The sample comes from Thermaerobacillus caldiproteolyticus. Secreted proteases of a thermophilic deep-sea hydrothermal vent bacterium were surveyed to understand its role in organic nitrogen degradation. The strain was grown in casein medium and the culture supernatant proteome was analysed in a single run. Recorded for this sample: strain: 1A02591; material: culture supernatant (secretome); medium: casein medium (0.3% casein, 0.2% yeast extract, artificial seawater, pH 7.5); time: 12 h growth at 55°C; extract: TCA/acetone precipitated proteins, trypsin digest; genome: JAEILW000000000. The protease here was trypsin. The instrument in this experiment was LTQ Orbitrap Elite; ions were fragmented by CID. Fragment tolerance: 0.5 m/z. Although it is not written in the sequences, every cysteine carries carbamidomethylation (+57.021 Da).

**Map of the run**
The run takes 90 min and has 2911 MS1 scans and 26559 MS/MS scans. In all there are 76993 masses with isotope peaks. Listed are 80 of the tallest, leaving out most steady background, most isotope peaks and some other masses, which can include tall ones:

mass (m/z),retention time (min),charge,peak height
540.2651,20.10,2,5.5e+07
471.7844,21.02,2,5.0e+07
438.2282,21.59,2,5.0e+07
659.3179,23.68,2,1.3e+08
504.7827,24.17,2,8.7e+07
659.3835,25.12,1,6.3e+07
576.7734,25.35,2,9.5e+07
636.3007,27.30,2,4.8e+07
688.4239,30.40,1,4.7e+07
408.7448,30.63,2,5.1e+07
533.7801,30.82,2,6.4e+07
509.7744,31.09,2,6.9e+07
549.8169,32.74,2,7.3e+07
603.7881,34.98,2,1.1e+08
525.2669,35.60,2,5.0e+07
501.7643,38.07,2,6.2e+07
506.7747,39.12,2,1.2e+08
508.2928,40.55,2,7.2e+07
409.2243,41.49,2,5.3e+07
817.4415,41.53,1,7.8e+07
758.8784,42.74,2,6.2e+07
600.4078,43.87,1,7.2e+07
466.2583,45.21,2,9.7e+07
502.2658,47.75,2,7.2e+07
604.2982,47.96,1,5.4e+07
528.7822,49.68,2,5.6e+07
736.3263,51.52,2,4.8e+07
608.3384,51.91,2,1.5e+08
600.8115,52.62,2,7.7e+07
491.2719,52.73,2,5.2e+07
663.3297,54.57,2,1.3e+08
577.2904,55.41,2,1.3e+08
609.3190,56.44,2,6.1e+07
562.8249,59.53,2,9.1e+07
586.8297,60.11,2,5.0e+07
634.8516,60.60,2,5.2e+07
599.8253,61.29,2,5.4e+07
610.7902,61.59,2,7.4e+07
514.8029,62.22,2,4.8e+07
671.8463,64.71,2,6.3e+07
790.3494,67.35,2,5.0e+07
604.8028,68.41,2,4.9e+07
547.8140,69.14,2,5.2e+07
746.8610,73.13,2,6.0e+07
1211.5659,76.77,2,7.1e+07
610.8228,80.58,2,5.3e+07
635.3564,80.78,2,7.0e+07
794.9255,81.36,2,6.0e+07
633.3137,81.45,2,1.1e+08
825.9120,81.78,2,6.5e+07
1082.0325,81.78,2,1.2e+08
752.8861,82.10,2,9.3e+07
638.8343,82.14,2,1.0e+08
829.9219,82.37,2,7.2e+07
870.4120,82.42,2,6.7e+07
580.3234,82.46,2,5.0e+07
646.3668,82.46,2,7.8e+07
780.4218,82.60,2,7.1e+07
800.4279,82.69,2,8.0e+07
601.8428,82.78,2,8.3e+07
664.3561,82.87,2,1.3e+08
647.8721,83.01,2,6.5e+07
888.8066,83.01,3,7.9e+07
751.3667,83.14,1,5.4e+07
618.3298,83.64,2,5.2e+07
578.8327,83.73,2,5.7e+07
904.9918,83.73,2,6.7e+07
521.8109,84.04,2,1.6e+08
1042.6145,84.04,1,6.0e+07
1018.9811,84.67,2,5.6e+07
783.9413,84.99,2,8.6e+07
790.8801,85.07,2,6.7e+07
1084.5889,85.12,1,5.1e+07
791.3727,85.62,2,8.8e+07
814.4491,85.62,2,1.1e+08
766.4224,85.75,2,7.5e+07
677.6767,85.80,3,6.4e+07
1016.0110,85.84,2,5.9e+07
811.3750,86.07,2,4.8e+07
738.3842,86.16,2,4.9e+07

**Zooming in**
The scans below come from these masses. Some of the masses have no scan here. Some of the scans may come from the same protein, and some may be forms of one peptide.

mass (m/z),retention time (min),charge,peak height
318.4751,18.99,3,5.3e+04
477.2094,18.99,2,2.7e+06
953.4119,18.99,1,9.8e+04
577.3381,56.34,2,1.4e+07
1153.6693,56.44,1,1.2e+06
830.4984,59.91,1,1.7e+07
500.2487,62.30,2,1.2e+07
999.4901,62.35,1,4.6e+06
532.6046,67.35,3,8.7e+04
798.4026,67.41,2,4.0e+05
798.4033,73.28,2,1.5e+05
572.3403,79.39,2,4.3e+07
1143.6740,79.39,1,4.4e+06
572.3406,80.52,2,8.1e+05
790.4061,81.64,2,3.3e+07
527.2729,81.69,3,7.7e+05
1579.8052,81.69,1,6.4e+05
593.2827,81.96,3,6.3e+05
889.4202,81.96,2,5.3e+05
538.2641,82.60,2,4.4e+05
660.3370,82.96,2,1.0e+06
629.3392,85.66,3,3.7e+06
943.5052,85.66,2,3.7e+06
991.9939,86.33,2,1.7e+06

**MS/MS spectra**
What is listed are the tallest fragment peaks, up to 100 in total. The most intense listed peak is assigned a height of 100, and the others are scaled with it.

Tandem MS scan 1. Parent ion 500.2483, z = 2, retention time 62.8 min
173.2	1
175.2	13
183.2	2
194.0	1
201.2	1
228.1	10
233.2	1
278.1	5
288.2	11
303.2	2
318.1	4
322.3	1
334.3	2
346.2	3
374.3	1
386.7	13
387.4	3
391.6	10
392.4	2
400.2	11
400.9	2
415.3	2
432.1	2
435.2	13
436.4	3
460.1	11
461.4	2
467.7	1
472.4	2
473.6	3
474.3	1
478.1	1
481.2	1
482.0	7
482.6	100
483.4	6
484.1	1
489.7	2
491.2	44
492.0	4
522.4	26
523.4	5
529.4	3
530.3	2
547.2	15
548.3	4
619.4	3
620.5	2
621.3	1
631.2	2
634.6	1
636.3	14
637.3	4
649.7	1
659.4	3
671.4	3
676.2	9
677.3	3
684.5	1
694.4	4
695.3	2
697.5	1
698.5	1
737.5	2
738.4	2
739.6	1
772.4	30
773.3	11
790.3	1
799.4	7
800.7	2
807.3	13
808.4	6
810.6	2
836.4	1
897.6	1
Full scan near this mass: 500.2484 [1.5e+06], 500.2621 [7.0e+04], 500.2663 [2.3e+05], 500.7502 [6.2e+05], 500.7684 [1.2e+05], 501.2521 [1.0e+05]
Peptide call: EAYNSFLR, 0.99
Source protein: Spore germination protein (HNR31_003768, A0A7V9ZAC4, Thermaerobacillus caldiproteolyticus)
Labelled peaks: 175.2 y1, 183.2 b2-H2O, 288.2 y2, 346.2 b3-H2O, 400.2 y6²⁺, 435.2 y3, 436.4 y3 isotope, 460.1 b4-H2O, 491.2 parent-H2O²⁺, 522.4 y4, 523.4 y4 isotope, 547.2 b5-H2O, 619.4 y5-NH3, 636.3 y5, 637.3 y5 isotope, 694.4 b6-H2O, 799.4 y6, 807.3 b7-H2O

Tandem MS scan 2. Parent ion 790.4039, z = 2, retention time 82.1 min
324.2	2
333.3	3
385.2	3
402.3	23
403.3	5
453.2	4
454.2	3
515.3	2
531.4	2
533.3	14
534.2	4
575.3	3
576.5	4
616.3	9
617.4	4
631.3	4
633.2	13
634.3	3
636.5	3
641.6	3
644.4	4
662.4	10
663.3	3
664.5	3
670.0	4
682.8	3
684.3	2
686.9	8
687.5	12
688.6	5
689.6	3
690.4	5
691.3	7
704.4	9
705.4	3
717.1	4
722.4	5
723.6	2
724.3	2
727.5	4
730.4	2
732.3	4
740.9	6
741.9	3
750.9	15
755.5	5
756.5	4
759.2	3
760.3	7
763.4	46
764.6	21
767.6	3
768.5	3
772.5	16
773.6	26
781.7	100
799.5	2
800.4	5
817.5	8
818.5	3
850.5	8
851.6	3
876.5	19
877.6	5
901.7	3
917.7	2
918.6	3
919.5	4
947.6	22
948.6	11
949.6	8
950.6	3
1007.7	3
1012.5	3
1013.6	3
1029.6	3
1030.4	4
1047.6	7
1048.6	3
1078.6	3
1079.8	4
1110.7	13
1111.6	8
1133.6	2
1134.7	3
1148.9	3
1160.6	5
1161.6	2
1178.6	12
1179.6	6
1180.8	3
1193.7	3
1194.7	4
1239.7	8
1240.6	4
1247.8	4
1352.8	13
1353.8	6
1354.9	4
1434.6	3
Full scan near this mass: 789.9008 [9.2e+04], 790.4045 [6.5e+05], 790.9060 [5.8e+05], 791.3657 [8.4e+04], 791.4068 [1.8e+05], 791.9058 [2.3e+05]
Peptide call: QVLEYAITEMPASK, 0.99
Source protein: Spore germination protein (HNR31_003768, A0A7V9ZAC4, Thermaerobacillus caldiproteolyticus)
Labelled peaks: 324.2 b3-NH3, 402.3 y4, 403.3 y4 isotope, 453.2 b4-NH3, 515.3 y5-H2O, 533.3 y5, 534.2 y5 isotope, 616.3 b5-NH3, 617.4 b5-NH3 isotope, 633.2 b5, 634.3 b5 isotope, 644.4 y6-H2O, 662.4 y6, 663.3 y6 isotope, 704.4 b6, 705.4 b6 isotope, 763.4 y7, 781.7 parent-H2O²⁺, 799.5 b7-H2O, 800.4 b7-NH3, 817.5 b7, 818.5 b7 isotope, 876.5 y8, 877.6 y8 isotope, 918.6 b8, 947.6 y9, 948.6 y9 isotope, 1029.6 b9-H2O, 1047.6 b9, 1048.6 b9 isotope, 1110.7 y10, 1111.6 y10 isotope, 1160.6 b10-H2O, 1178.6 b10, 1179.6 b10 isotope, 1239.7 y11, 1240.6 y11 isotope, 1352.8 y12, 1353.8 y12 isotope

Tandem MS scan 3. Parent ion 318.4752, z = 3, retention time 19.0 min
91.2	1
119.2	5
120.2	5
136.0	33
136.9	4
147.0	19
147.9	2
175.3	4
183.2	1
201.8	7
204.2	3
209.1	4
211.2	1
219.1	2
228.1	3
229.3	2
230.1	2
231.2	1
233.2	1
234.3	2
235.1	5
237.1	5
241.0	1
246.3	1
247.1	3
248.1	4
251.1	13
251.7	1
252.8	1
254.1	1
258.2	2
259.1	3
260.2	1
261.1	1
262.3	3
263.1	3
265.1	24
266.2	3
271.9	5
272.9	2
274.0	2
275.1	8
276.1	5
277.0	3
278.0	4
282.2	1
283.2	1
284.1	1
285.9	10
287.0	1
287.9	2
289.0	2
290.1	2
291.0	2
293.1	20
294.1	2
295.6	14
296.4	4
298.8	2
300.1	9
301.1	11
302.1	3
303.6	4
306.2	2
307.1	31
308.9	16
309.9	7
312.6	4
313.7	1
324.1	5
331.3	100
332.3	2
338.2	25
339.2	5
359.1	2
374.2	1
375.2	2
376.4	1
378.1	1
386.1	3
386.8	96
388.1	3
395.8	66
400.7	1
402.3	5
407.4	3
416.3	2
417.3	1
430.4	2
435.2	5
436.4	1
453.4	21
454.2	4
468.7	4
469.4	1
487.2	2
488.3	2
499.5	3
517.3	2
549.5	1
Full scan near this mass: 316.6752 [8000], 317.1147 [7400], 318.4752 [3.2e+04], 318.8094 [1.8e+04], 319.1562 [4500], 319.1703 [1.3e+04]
Peptide call: YEAHDYR, 0.99
Source protein: Spore germination protein (HNR31_003768, A0A7V9ZAC4, Thermaerobacillus caldiproteolyticus)
Labelled peaks: 136.0 Imm-Y, 175.3 y1, 251.1 b4²⁺, 265.1 a2, 293.1 b2, 295.6 y4²⁺, 308.9 b5²⁺, 331.3 y5²⁺, 338.2 y2, 386.8 y6-H2O²⁺, 395.8 y6²⁺, 453.4 y3, 454.2 y3 isotope

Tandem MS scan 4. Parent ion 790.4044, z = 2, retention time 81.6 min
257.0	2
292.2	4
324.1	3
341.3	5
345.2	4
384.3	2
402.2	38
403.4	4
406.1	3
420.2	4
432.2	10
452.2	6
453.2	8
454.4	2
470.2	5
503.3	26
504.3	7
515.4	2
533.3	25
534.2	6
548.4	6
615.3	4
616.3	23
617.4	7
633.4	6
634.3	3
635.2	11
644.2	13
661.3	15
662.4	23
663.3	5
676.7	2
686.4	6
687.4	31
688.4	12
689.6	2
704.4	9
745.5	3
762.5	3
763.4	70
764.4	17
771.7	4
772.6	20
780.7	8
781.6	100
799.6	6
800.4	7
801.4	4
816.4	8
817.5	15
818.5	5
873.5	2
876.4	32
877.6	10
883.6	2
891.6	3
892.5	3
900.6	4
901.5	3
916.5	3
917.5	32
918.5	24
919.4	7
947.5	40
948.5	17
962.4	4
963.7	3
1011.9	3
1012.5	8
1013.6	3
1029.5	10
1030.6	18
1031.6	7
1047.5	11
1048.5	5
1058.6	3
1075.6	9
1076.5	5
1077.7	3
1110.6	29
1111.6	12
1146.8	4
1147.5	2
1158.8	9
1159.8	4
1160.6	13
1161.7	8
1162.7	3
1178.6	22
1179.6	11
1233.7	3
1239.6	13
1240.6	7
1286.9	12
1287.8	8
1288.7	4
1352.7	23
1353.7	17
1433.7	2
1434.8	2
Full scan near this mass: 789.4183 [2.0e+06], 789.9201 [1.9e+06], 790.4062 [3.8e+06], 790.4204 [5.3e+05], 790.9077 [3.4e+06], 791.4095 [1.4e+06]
The same precursor as scan 2. Recurring here: that scan's y5, y6, y7, y8, y9, y10, y11 and y12.
Peptide call: QVLEYAITEMPASK, 0.99
Source protein: Spore germination protein (HNR31_003768, A0A7V9ZAC4, Thermaerobacillus caldiproteolyticus)
Labelled peaks: 324.1 b3-NH3, 341.3 b3, 384.3 y4-H2O, 402.2 y4, 403.4 y4 isotope, 452.2 b4-H2O, 453.2 b4-NH3, 454.4 b4-NH3 isotope, 470.2 b4, 533.3 y5, 534.2 y5 isotope, 615.3 b5-H2O, 616.3 b5-NH3, 617.4 b5-NH3 isotope, 633.4 b5, 634.3 b5 isotope, 644.2 y6-H2O, 662.4 y6, 663.3 y6 isotope, 686.4 b6-H2O, 687.4 b6-NH3, 688.4 b6-NH3 isotope, 704.4 b6, 763.4 y7, 764.4 y7 isotope, 781.6 parent-H2O²⁺, 800.4 b7-NH3, 801.4 b7-NH3 isotope, 817.5 b7, 818.5 b7 isotope, 876.4 y8, 947.5 y9, 948.5 y9 isotope, 1029.5 b9-H2O, 1030.6 b9-NH3, 1031.6 b9-NH3 isotope, 1047.5 b9, 1048.5 b9 isotope, 1110.6 y10, 1111.6 y10 isotope, 1160.6 b10-H2O, 1178.6 b10, 1179.6 b10 isotope, 1239.6 y11, 1240.6 y11 isotope, 1352.7 y12, 1353.7 y12 isotope

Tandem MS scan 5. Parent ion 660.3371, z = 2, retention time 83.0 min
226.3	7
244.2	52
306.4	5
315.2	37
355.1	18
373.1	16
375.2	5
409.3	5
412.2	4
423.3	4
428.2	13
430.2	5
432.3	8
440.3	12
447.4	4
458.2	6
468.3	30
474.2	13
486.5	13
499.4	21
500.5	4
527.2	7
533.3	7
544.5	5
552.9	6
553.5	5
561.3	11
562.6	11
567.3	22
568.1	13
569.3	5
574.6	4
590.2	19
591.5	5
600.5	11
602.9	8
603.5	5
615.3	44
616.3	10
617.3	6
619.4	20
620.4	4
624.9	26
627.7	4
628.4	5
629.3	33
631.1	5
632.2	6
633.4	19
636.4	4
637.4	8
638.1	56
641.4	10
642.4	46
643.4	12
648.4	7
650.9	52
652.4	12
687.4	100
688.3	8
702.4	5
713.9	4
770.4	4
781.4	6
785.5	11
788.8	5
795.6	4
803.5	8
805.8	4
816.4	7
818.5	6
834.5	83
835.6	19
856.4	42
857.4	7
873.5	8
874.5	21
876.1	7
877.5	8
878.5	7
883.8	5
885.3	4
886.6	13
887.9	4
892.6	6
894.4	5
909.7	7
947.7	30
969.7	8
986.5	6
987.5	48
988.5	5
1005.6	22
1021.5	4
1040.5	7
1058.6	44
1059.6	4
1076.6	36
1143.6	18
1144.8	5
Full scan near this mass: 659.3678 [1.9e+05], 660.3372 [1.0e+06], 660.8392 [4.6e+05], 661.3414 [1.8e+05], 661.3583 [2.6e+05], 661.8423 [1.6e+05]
Peptide call: EGWLM(ox)STALAPK, 0.99
Source protein: Spore germination protein (HNR31_003768, A0A7V9ZAC4, Thermaerobacillus caldiproteolyticus)
Labelled peaks: 226.3 y2-H2O, 244.2 y2, 315.2 y3, 355.1 b3-H2O, 373.1 b3, 428.2 y4, 458.2 a4, 468.3 b4-H2O, 474.2 y9²⁺, 486.5 b4, 499.4 y5, 500.5 y5 isotope, 567.3 y10²⁺, 600.5 y6, 615.3 b5-H2O, 616.3 b5-H2O isotope, 633.4 b5, 650.9 parent-H2O²⁺, 687.4 y7, 688.3 y7 isotope, 702.4 b6-H2O, 803.5 b7-H2O, 816.4 y8-H2O, 834.5 y8, 835.6 y8 isotope, 874.5 b8-H2O, 892.6 b8, 947.7 y9, 987.5 b9-H2O, 988.5 b9-H2O isotope, 1005.6 b9, 1058.6 b10-H2O, 1059.6 b10-H2O isotope, 1076.6 b10

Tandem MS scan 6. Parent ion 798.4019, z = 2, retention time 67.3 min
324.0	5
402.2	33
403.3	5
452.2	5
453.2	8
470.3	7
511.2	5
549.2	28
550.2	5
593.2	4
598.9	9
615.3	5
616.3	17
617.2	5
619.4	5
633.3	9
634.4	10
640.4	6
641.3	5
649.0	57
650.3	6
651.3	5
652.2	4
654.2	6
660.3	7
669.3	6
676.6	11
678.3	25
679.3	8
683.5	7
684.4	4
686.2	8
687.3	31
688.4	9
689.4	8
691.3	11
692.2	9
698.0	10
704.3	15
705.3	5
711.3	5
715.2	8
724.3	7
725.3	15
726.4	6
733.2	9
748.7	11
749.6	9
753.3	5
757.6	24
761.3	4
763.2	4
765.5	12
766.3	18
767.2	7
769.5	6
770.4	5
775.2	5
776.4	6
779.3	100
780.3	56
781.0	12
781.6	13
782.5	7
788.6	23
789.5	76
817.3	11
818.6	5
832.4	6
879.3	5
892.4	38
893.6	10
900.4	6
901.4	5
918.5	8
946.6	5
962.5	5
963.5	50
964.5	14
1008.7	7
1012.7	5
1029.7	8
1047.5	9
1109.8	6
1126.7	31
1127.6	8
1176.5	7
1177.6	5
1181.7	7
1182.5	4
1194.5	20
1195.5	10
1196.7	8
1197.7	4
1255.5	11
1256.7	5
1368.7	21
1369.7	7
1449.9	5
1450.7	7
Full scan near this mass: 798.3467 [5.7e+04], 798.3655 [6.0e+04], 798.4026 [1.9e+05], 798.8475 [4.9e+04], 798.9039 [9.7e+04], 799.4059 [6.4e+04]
Against scan 4, the neutral mass is about 15.99 Da heavier. Shared peaks include scan 4's b4, b5, b6, b7, b9 and y4. Shifted by that mass: that scan's b10 to 1194.5, y5 to 549.2, y6 to 678.3, y7 to 779.3, y8 to 892.4.
Peptide call: QVLEYAITEM(ox)PASK, 0.99
Source protein: Spore germination protein (HNR31_003768, A0A7V9ZAC4, Thermaerobacillus caldiproteolyticus)
Labelled peaks: 402.2 y4, 403.3 y4 isotope, 452.2 b4-H2O, 453.2 b4-NH3, 470.3 b4, 549.2 y5, 550.2 y5 isotope, 615.3 b5-H2O, 616.3 b5-NH3, 617.2 b5-NH3 isotope, 633.3 b5, 660.3 y6-H2O, 678.3 y6, 679.3 y6 isotope, 687.3 b6-NH3, 688.4 b6-NH3 isotope, 704.3 b6, 705.3 b6 isotope, 761.3 y7-H2O, 779.3 y7, 780.3 y7 isotope, 789.5 parent-H2O²⁺, 817.3 b7, 892.4 y8, 893.6 y8 isotope, 900.4 b8-H2O, 918.5 b8, 963.5 y9, 964.5 y9 isotope, 1047.5 b9, 1126.7 y10, 1127.6 y10 isotope, 1176.5 b10-H2O, 1194.5 b10, 1195.5 b10 isotope, 1255.5 y11, 1256.7 y11 isotope, 1368.7 y12, 1369.7 y12 isotope, 1450.7 y13-NH3

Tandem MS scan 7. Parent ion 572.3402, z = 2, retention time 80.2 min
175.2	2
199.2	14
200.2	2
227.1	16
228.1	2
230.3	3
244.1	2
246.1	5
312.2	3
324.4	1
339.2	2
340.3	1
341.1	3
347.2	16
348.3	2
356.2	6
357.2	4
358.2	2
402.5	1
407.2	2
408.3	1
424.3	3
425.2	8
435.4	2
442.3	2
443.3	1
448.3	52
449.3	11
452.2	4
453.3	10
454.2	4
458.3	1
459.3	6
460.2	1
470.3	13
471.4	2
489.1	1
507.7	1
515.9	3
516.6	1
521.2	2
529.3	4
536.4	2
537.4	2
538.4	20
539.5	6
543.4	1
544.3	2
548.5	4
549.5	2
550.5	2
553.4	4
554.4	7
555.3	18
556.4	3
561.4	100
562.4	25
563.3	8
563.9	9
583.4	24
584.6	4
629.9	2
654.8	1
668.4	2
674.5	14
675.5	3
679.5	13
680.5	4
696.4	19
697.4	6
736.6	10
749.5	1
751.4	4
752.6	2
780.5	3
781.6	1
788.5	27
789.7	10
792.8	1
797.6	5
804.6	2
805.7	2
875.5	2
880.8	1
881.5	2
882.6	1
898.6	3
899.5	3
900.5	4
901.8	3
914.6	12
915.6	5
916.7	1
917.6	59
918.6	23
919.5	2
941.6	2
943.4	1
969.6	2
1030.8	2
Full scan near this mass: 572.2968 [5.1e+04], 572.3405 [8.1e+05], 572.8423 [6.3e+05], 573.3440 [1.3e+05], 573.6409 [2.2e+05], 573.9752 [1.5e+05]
Peptide call: LLENIITTAR, 0.99
Source protein: Spore germination protein (HNR31_003768, A0A7V9ZAC4, Thermaerobacillus caldiproteolyticus)
Labelled peaks: 199.2 a2, 227.1 b2, 246.1 y2, 347.2 y3, 356.2 b3, 442.3 a4, 448.3 y4, 449.3 y4 isotope, 452.2 b4-H2O, 453.3 b4-NH3, 454.2 b4-NH3 isotope, 459.3 y8²⁺, 470.3 b4, 471.4 b4 isotope, 515.9 y9²⁺, 561.4 y5, 562.4 y5 isotope, 583.4 b5, 584.6 b5 isotope, 668.4 a6, 674.5 y6, 675.5 y6 isotope, 679.5 b6-NH3, 680.5 b6-NH3 isotope, 696.4 b6, 697.4 b6 isotope, 780.5 b7-NH3, 781.6 b7-NH3 isotope, 788.5 y7, 797.6 b7, 881.5 b8-NH3, 882.6 b8-NH3 isotope, 898.6 b8, 899.5 y8-H2O, 900.5 y8-NH3, 917.6 y8, 918.6 y8 isotope, 969.6 b9

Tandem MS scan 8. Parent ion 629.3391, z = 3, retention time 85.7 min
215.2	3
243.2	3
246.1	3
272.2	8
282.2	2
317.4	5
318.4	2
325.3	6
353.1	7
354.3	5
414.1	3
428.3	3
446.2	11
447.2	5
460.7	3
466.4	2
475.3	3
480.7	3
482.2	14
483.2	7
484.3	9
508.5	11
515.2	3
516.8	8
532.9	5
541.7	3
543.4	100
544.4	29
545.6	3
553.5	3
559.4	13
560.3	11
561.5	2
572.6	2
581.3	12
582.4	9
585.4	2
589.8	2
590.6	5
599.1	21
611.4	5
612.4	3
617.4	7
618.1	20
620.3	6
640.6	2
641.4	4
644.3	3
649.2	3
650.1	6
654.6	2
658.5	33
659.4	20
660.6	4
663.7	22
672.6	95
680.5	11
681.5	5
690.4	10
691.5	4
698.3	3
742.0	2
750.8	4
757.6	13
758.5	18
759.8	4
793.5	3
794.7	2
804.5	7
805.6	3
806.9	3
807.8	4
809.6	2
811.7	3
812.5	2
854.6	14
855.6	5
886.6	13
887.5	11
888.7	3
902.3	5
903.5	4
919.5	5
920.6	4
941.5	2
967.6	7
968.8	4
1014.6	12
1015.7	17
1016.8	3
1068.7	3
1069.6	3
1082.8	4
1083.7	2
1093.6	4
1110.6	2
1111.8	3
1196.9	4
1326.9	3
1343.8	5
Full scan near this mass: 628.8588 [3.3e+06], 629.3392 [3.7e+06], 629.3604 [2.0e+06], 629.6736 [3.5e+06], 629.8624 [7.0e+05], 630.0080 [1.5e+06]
Peptide call: DGTLKEPLLN(deam)NFPSIAR, 0.95
Source protein: Spore germination protein (HNR31_003768, A0A7V9ZAC4, Thermaerobacillus caldiproteolyticus)
Labelled peaks: 446.2 y4, 484.3 b9²⁺, 515.2 b5, 516.8 y9²⁺, 543.4 y5, 544.4 y5 isotope, 599.1 b11²⁺, 644.3 b6, 672.6 b12²⁺, 690.4 y6, 691.5 y6 isotope, 804.5 y7, 805.6 y7 isotope, 854.6 b8, 855.6 b8 isotope, 919.5 y8, 967.6 b9, 968.8 b9 isotope, 1014.6 y9-H2O, 1343.8 b12

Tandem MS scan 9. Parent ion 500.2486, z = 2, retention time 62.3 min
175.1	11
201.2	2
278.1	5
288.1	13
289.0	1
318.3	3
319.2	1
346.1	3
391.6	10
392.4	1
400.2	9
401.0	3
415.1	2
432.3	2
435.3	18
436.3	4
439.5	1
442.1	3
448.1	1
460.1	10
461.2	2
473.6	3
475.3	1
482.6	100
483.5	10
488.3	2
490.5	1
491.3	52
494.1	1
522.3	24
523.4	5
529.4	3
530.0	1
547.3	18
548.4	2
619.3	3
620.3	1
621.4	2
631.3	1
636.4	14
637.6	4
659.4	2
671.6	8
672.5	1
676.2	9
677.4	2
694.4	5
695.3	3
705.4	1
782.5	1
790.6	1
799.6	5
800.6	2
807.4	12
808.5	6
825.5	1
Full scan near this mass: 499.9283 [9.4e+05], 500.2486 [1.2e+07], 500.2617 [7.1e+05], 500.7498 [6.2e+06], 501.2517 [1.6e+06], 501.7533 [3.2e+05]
Same precursor as scan 1. Recurring here: that scan's y1, y2, y3, y4, y5, y6 and y6²⁺.
Peptide call: EAYNSFLR, 0.99
Source protein: Spore germination protein (HNR31_003768, A0A7V9ZAC4, Thermaerobacillus caldiproteolyticus)
Labelled peaks: 175.1 y1, 288.1 y2, 346.1 b3-H2O, 400.2 y6²⁺, 435.3 y3, 436.3 y3 isotope, 460.1 b4-H2O, 491.3 parent-H2O²⁺, 522.3 y4, 523.4 y4 isotope, 547.3 b5-H2O, 619.3 y5-NH3, 620.3 y5-NH3 isotope, 636.4 y5, 637.6 y5 isotope, 694.4 b6-H2O, 799.6 y6, 800.6 y6 isotope, 807.4 b7-H2O

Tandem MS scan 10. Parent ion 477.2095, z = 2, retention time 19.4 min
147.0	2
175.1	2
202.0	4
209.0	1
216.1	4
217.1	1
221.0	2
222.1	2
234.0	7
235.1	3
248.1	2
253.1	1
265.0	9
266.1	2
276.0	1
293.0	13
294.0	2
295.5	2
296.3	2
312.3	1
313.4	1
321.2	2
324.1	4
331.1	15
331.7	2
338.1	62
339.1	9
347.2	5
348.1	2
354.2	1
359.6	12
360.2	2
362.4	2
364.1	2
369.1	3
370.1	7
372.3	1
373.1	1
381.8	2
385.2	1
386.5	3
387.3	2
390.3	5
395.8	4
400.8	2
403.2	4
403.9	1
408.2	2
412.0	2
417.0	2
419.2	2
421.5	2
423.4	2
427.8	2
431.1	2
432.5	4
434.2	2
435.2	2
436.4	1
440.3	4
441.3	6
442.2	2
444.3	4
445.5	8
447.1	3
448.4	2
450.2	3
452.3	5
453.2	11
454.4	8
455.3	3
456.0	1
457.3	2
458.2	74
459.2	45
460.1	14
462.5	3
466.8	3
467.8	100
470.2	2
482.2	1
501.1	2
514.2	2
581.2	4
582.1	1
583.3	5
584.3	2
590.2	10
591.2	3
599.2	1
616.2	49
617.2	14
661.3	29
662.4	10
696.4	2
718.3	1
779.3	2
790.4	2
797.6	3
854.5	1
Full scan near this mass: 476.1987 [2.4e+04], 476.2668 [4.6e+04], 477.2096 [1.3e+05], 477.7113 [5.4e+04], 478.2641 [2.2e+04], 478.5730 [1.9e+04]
Same neutral mass as scan 3, in a different charge state and at about the same time. The peaks in common include scan 3's b2, y1, y2, y3 and y5²⁺.
Peptide call: YEAHDYR, 0.99
Source protein: Spore germination protein (HNR31_003768, A0A7V9ZAC4, Thermaerobacillus caldiproteolyticus)
Labelled peaks: 175.1 y1, 265.0 a2, 293.0 b2, 331.1 y5²⁺, 338.1 y2, 453.2 y3, 467.8 parent-H2O²⁺, 590.2 y4, 591.2 y4 isotope, 616.2 b5, 617.2 b5 isotope, 661.3 y5, 662.4 y5 isotope, 790.4 y6

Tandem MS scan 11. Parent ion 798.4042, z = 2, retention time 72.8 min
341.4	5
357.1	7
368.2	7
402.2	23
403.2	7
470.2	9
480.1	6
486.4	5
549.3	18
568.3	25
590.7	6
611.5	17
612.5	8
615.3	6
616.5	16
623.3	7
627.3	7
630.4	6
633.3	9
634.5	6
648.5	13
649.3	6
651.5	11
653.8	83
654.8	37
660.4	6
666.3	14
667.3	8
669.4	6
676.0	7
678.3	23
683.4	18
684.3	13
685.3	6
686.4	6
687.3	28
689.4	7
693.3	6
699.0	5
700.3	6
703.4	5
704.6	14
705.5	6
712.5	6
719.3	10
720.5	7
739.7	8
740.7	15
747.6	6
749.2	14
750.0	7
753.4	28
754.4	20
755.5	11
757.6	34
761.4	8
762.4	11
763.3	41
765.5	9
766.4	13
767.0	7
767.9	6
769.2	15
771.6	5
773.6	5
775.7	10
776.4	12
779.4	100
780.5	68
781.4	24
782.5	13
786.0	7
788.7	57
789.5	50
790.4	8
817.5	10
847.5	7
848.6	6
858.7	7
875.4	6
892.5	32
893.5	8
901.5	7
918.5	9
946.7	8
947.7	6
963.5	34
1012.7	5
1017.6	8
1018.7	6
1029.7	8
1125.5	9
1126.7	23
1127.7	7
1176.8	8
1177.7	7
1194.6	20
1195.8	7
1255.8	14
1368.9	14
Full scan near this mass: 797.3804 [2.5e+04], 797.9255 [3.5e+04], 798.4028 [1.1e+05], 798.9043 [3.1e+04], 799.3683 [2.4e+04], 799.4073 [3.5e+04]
The same precursor as scan 6, but 6 min later. Recurring here: that scan's b10, y4, y5, y6, y7, y8, y9 and y11.
Peptide call: QVLEYAITEM(ox)PASK, 0.99
Source protein: Spore germination protein (HNR31_003768, A0A7V9ZAC4, Thermaerobacillus caldiproteolyticus)
Labelled peaks: 341.4 b3, 402.2 y4, 403.2 y4 isotope, 470.2 b4, 549.3 y5, 615.3 b5-H2O, 633.3 b5, 660.4 y6-H2O, 678.3 y6, 686.4 b6-H2O, 687.3 b6-NH3, 761.4 y7-H2O, 762.4 y7-NH3, 779.4 y7, 817.5 b7, 875.4 y8-NH3, 892.5 y8, 893.5 y8 isotope, 901.5 b8-NH3, 918.5 b8, 963.5 y9, 1194.6 b10, 1195.8 b10 isotope, 1255.8 y11

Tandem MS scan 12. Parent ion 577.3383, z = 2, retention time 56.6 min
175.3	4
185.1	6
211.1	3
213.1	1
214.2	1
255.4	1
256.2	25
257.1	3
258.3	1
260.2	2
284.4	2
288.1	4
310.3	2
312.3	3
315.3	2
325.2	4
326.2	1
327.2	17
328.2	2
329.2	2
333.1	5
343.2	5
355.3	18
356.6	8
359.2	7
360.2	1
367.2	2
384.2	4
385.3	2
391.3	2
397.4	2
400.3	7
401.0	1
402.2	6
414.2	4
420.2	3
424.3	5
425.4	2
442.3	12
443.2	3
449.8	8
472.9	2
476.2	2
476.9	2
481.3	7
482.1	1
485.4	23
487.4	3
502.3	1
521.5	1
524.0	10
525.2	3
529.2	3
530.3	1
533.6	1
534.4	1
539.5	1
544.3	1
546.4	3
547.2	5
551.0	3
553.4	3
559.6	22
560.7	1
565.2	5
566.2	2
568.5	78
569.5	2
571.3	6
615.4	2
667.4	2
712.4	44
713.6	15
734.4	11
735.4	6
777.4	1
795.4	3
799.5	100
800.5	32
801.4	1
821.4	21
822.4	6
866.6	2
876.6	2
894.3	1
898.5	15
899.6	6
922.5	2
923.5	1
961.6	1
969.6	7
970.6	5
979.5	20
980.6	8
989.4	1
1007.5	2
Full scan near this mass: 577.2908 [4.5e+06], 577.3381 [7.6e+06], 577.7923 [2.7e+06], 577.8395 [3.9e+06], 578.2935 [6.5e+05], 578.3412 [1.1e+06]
Peptide call: ALAVSPQQAIR, 0.99
Source protein: Spore germination protein (HNR31_003768, A0A7V9ZAC4, Thermaerobacillus caldiproteolyticus)
Labelled peaks: 175.3 y1, 185.1 b2, 256.2 b3, 288.1 y2, 327.2 a4, 355.3 b4, 359.2 y3, 360.2 y3 isotope, 400.3 y7²⁺, 414.2 a5, 424.3 b5-H2O, 442.3 b5, 443.2 b5 isotope, 449.8 y8²⁺, 485.4 y9²⁺, 487.4 y4, 568.5 parent-H2O²⁺, 712.4 y6, 713.6 y6 isotope, 795.4 b8, 799.5 y7, 800.5 y7 isotope, 866.6 b9, 898.5 y8, 899.6 y8 isotope, 969.6 y9, 970.6 y9 isotope, 979.5 b10, 980.6 b10 isotope

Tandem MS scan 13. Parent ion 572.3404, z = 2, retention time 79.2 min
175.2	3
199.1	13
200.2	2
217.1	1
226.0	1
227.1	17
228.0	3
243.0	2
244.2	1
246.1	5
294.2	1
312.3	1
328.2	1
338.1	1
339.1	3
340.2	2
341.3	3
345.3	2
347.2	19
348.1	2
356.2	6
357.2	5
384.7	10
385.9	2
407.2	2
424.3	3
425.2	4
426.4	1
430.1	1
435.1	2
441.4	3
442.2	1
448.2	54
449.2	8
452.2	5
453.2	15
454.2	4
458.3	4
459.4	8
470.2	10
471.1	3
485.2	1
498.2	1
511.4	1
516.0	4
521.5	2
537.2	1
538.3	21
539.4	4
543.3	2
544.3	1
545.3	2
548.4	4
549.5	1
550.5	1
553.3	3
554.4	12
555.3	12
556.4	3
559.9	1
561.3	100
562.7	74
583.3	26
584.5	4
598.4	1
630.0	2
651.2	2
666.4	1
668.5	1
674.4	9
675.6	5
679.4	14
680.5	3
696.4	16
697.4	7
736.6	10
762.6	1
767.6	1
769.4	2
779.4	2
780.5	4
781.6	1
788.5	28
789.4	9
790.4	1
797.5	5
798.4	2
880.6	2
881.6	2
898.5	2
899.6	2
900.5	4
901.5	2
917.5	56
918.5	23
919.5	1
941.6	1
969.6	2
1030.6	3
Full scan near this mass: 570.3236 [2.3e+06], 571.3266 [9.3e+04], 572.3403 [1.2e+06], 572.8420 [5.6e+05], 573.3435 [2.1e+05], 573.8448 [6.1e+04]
Same precursor as scan 7. Shared peaks include scan 7's y2, y3, y4, y5, y6, y7, y8 and y8²⁺.
Peptide call: LLENIITTAR, 0.99
Source protein: Spore germination protein (HNR31_003768, A0A7V9ZAC4, Thermaerobacillus caldiproteolyticus)
Labelled peaks: 175.2 y1, 199.1 a2, 227.1 b2, 246.1 y2, 347.2 y3, 356.2 b3, 448.2 y4, 449.2 y4 isotope, 452.2 b4-H2O, 453.2 b4-NH3, 454.2 b4-NH3 isotope, 459.4 y8²⁺, 470.2 b4, 471.1 b4 isotope, 561.3 y5, 583.3 b5, 674.4 y6, 679.4 b6-NH3, 680.5 b6-NH3 isotope, 696.4 b6, 697.4 b6 isotope, 779.4 b7-H2O, 780.5 b7-NH3, 781.6 b7-NH3 isotope, 788.5 y7, 789.4 y7 isotope, 797.5 b7, 798.4 b7 isotope, 898.5 b8, 900.5 y8-NH3, 901.5 y8-NH3 isotope, 917.5 y8, 918.5 y8 isotope, 1030.6 y9

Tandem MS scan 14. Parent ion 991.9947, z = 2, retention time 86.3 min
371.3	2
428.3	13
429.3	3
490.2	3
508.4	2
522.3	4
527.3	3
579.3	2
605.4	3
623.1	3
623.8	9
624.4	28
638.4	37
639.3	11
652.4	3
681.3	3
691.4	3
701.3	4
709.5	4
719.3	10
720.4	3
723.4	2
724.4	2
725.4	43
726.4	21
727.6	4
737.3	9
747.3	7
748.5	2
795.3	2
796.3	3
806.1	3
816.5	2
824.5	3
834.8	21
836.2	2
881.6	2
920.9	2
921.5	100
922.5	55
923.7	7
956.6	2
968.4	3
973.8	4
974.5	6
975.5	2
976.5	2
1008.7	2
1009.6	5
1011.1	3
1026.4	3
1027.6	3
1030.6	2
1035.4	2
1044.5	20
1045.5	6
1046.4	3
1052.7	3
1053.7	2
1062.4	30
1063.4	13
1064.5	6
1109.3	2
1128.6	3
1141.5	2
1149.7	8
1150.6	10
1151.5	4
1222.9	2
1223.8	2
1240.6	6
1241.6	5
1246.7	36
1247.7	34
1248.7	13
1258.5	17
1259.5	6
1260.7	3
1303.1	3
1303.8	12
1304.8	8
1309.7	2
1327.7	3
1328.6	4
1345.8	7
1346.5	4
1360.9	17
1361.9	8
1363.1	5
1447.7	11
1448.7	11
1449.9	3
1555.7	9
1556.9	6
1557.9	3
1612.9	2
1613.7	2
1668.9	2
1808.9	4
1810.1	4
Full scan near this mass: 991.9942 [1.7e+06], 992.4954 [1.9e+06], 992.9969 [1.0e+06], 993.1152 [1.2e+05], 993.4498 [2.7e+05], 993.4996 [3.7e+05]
Peptide call: EWGYSGGPPMPVSPIGPVR, 0.99
Source protein: Spore germination protein (HNR31_003768, A0A7V9ZAC4, Thermaerobacillus caldiproteolyticus)
Labelled peaks: 371.3 y3, 428.3 y4, 429.3 y4 isotope, 605.4 b5-H2O, 623.8 y12²⁺, 638.4 y6, 639.3 y6 isotope, 719.3 b7-H2O, 720.4 b7-H2O isotope, 724.4 y15²⁺, 725.4 y7, 726.4 y7 isotope, 737.3 b7, 816.5 b8-H2O, 824.5 y8, 834.8 y17²⁺, 921.5 y9, 922.5 y9 isotope, 1044.5 b10-H2O, 1045.5 b10-H2O isotope, 1052.7 y10, 1062.4 b10, 1063.4 b10 isotope, 1141.5 b11-H2O, 1149.7 y11, 1240.6 b12-H2O, 1241.6 b12-H2O isotope, 1246.7 y12, 1247.7 y12 isotope, 1258.5 b12, 1259.5 b12 isotope, 1303.8 y13, 1304.8 y13 isotope, 1360.9 y14, 1361.9 y14 isotope, 1447.7 y15, 1448.7 y15 isotope, 1555.7 b15, 1556.9 b15 isotope, 1612.9 b16, 1613.7 b16 isotope, 1808.9 b18, 1810.1 b18 isotope

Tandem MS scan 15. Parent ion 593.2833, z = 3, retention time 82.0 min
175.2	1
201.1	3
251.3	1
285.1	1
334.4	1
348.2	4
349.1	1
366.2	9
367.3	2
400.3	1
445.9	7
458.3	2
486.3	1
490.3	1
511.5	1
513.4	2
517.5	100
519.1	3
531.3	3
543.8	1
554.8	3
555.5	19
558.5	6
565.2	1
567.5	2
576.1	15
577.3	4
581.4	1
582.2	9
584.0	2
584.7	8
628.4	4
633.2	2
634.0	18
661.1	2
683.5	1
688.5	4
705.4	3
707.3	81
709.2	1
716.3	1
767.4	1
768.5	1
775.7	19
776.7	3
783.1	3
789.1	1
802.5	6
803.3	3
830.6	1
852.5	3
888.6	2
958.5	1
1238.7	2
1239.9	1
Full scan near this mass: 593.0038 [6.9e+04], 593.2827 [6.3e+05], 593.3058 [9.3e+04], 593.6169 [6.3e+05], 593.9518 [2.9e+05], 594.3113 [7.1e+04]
Peptide call: DIHFDMEYLRPADR, 0.99
Source protein: Spore germination protein (HNR31_003768, A0A7V9ZAC4, Thermaerobacillus caldiproteolyticus)
Labelled peaks: 201.1 a2, 348.2 b3-H2O, 366.2 b3, 367.3 b3 isotope, 445.9 y7²⁺, 513.4 b4, 517.5 y12³⁺, 576.1 y9²⁺, 628.4 b5, 661.1 b10²⁺, 707.3 y11²⁺, 775.7 y12²⁺, 802.5 b13²⁺, 888.6 b7

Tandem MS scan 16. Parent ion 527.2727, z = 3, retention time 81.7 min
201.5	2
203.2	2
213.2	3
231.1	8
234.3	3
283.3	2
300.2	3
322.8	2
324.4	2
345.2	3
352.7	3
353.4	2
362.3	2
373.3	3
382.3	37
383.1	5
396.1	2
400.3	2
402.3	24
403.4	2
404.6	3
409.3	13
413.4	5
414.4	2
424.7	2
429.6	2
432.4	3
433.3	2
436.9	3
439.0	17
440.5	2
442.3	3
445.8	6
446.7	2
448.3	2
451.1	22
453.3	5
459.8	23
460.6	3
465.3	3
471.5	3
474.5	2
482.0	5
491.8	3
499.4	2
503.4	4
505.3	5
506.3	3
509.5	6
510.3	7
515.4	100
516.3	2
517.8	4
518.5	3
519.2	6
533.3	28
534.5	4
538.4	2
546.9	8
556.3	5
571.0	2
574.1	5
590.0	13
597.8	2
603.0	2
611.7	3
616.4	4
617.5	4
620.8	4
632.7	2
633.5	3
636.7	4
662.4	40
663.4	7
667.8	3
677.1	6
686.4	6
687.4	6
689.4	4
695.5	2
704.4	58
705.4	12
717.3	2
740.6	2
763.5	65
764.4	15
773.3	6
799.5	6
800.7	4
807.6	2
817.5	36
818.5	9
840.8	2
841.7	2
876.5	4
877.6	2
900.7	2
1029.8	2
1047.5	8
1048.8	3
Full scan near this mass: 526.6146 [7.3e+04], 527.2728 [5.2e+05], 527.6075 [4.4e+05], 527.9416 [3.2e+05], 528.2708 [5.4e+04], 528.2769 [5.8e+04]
The same neutral mass as scan 4, in a different charge state and at about the same time. Recurring here: scan 4's b6, b7, b9, y4, y5, y6, y7 and y8.
Peptide call: QVLEYAITEMPASK, 0.99
Source protein: Spore germination protein (HNR31_003768, A0A7V9ZAC4, Thermaerobacillus caldiproteolyticus)
Labelled peaks: 382.3 y7²⁺, 402.3 y4, 403.4 y4 isotope, 409.3 b7²⁺, 439.0 y8²⁺, 451.1 b8-H2O²⁺, 453.3 b4-NH3, 459.8 b8²⁺, 515.4 b9-H2O²⁺, 533.3 y5, 534.5 y5 isotope, 546.9 y10-H2O²⁺, 590.0 b10²⁺, 633.5 b5, 662.4 y6, 663.4 y6 isotope, 686.4 b6-H2O, 687.4 b6-NH3, 704.4 b6, 705.4 b6 isotope, 763.5 y7, 764.4 y7 isotope, 799.5 b7-H2O, 800.7 b7-H2O isotope, 817.5 b7, 818.5 b7 isotope, 876.5 y8, 877.6 y8 isotope, 1047.5 b9

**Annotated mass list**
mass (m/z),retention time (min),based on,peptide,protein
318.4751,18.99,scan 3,YEAHDYR,Spore germination protein (A0A7V9ZAC4)
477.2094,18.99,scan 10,YEAHDYR,Spore germination protein (A0A7V9ZAC4)
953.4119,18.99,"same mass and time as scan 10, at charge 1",YEAHDYR,Spore germination protein (A0A7V9ZAC4)
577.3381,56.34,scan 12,ALAVSPQQAIR,Spore germination protein (A0A7V9ZAC4)
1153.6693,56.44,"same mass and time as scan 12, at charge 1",ALAVSPQQAIR,Spore germination protein (A0A7V9ZAC4)
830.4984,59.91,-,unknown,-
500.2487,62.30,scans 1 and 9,EAYNSFLR,Spore germination protein (A0A7V9ZAC4)
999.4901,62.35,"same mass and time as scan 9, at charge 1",EAYNSFLR,Spore germination protein (A0A7V9ZAC4)
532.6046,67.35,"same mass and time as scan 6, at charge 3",QVLEYAITEM(ox)PASK,Spore germination protein (A0A7V9ZAC4)
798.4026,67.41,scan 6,QVLEYAITEM(ox)PASK,Spore germination protein (A0A7V9ZAC4)
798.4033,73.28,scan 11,QVLEYAITEM(ox)PASK,Spore germination protein (A0A7V9ZAC4)
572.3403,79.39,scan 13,LLENIITTAR,Spore germination protein (A0A7V9ZAC4)
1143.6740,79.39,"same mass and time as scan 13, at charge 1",LLENIITTAR,Spore germination protein (A0A7V9ZAC4)
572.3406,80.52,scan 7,LLENIITTAR,Spore germination protein (A0A7V9ZAC4)
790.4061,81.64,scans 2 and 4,QVLEYAITEMPASK,Spore germination protein (A0A7V9ZAC4)
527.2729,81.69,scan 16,QVLEYAITEMPASK,Spore germination protein (A0A7V9ZAC4)
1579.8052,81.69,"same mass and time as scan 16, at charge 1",QVLEYAITEMPASK,Spore germination protein (A0A7V9ZAC4)
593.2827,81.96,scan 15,DIHFDMEYLRPADR,Spore germination protein (A0A7V9ZAC4)
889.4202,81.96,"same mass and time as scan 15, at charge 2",DIHFDMEYLRPADR,Spore germination protein (A0A7V9ZAC4)
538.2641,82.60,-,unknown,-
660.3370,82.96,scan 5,EGWLM(ox)STALAPK,Spore germination protein (A0A7V9ZAC4)
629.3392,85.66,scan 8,DGTLKEPLLN(deam)NFPSIAR,Spore germination protein (A0A7V9ZAC4)
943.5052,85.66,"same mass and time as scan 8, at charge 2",DGTLKEPLLN(deam)NFPSIAR,Spore germination protein (A0A7V9ZAC4)
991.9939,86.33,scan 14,EWGYSGGPPMPVSPIGPVR,Spore germination protein (A0A7V9ZAC4)

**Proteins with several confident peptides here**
- Scans 1, 2, 3, 4, 5, 6, 7, 8, 9, 10, 11, 12, 13, 14, 15 and 16: 9 peptides of Spore germination protein (HNR31_003768, A0A7V9ZAC4, Thermaerobacillus caldiproteolyticus). These scans cover residues 144-160, 196-205, 211-232, 241-252, 262-268, 283-315 and 338-348 of its 428 residues.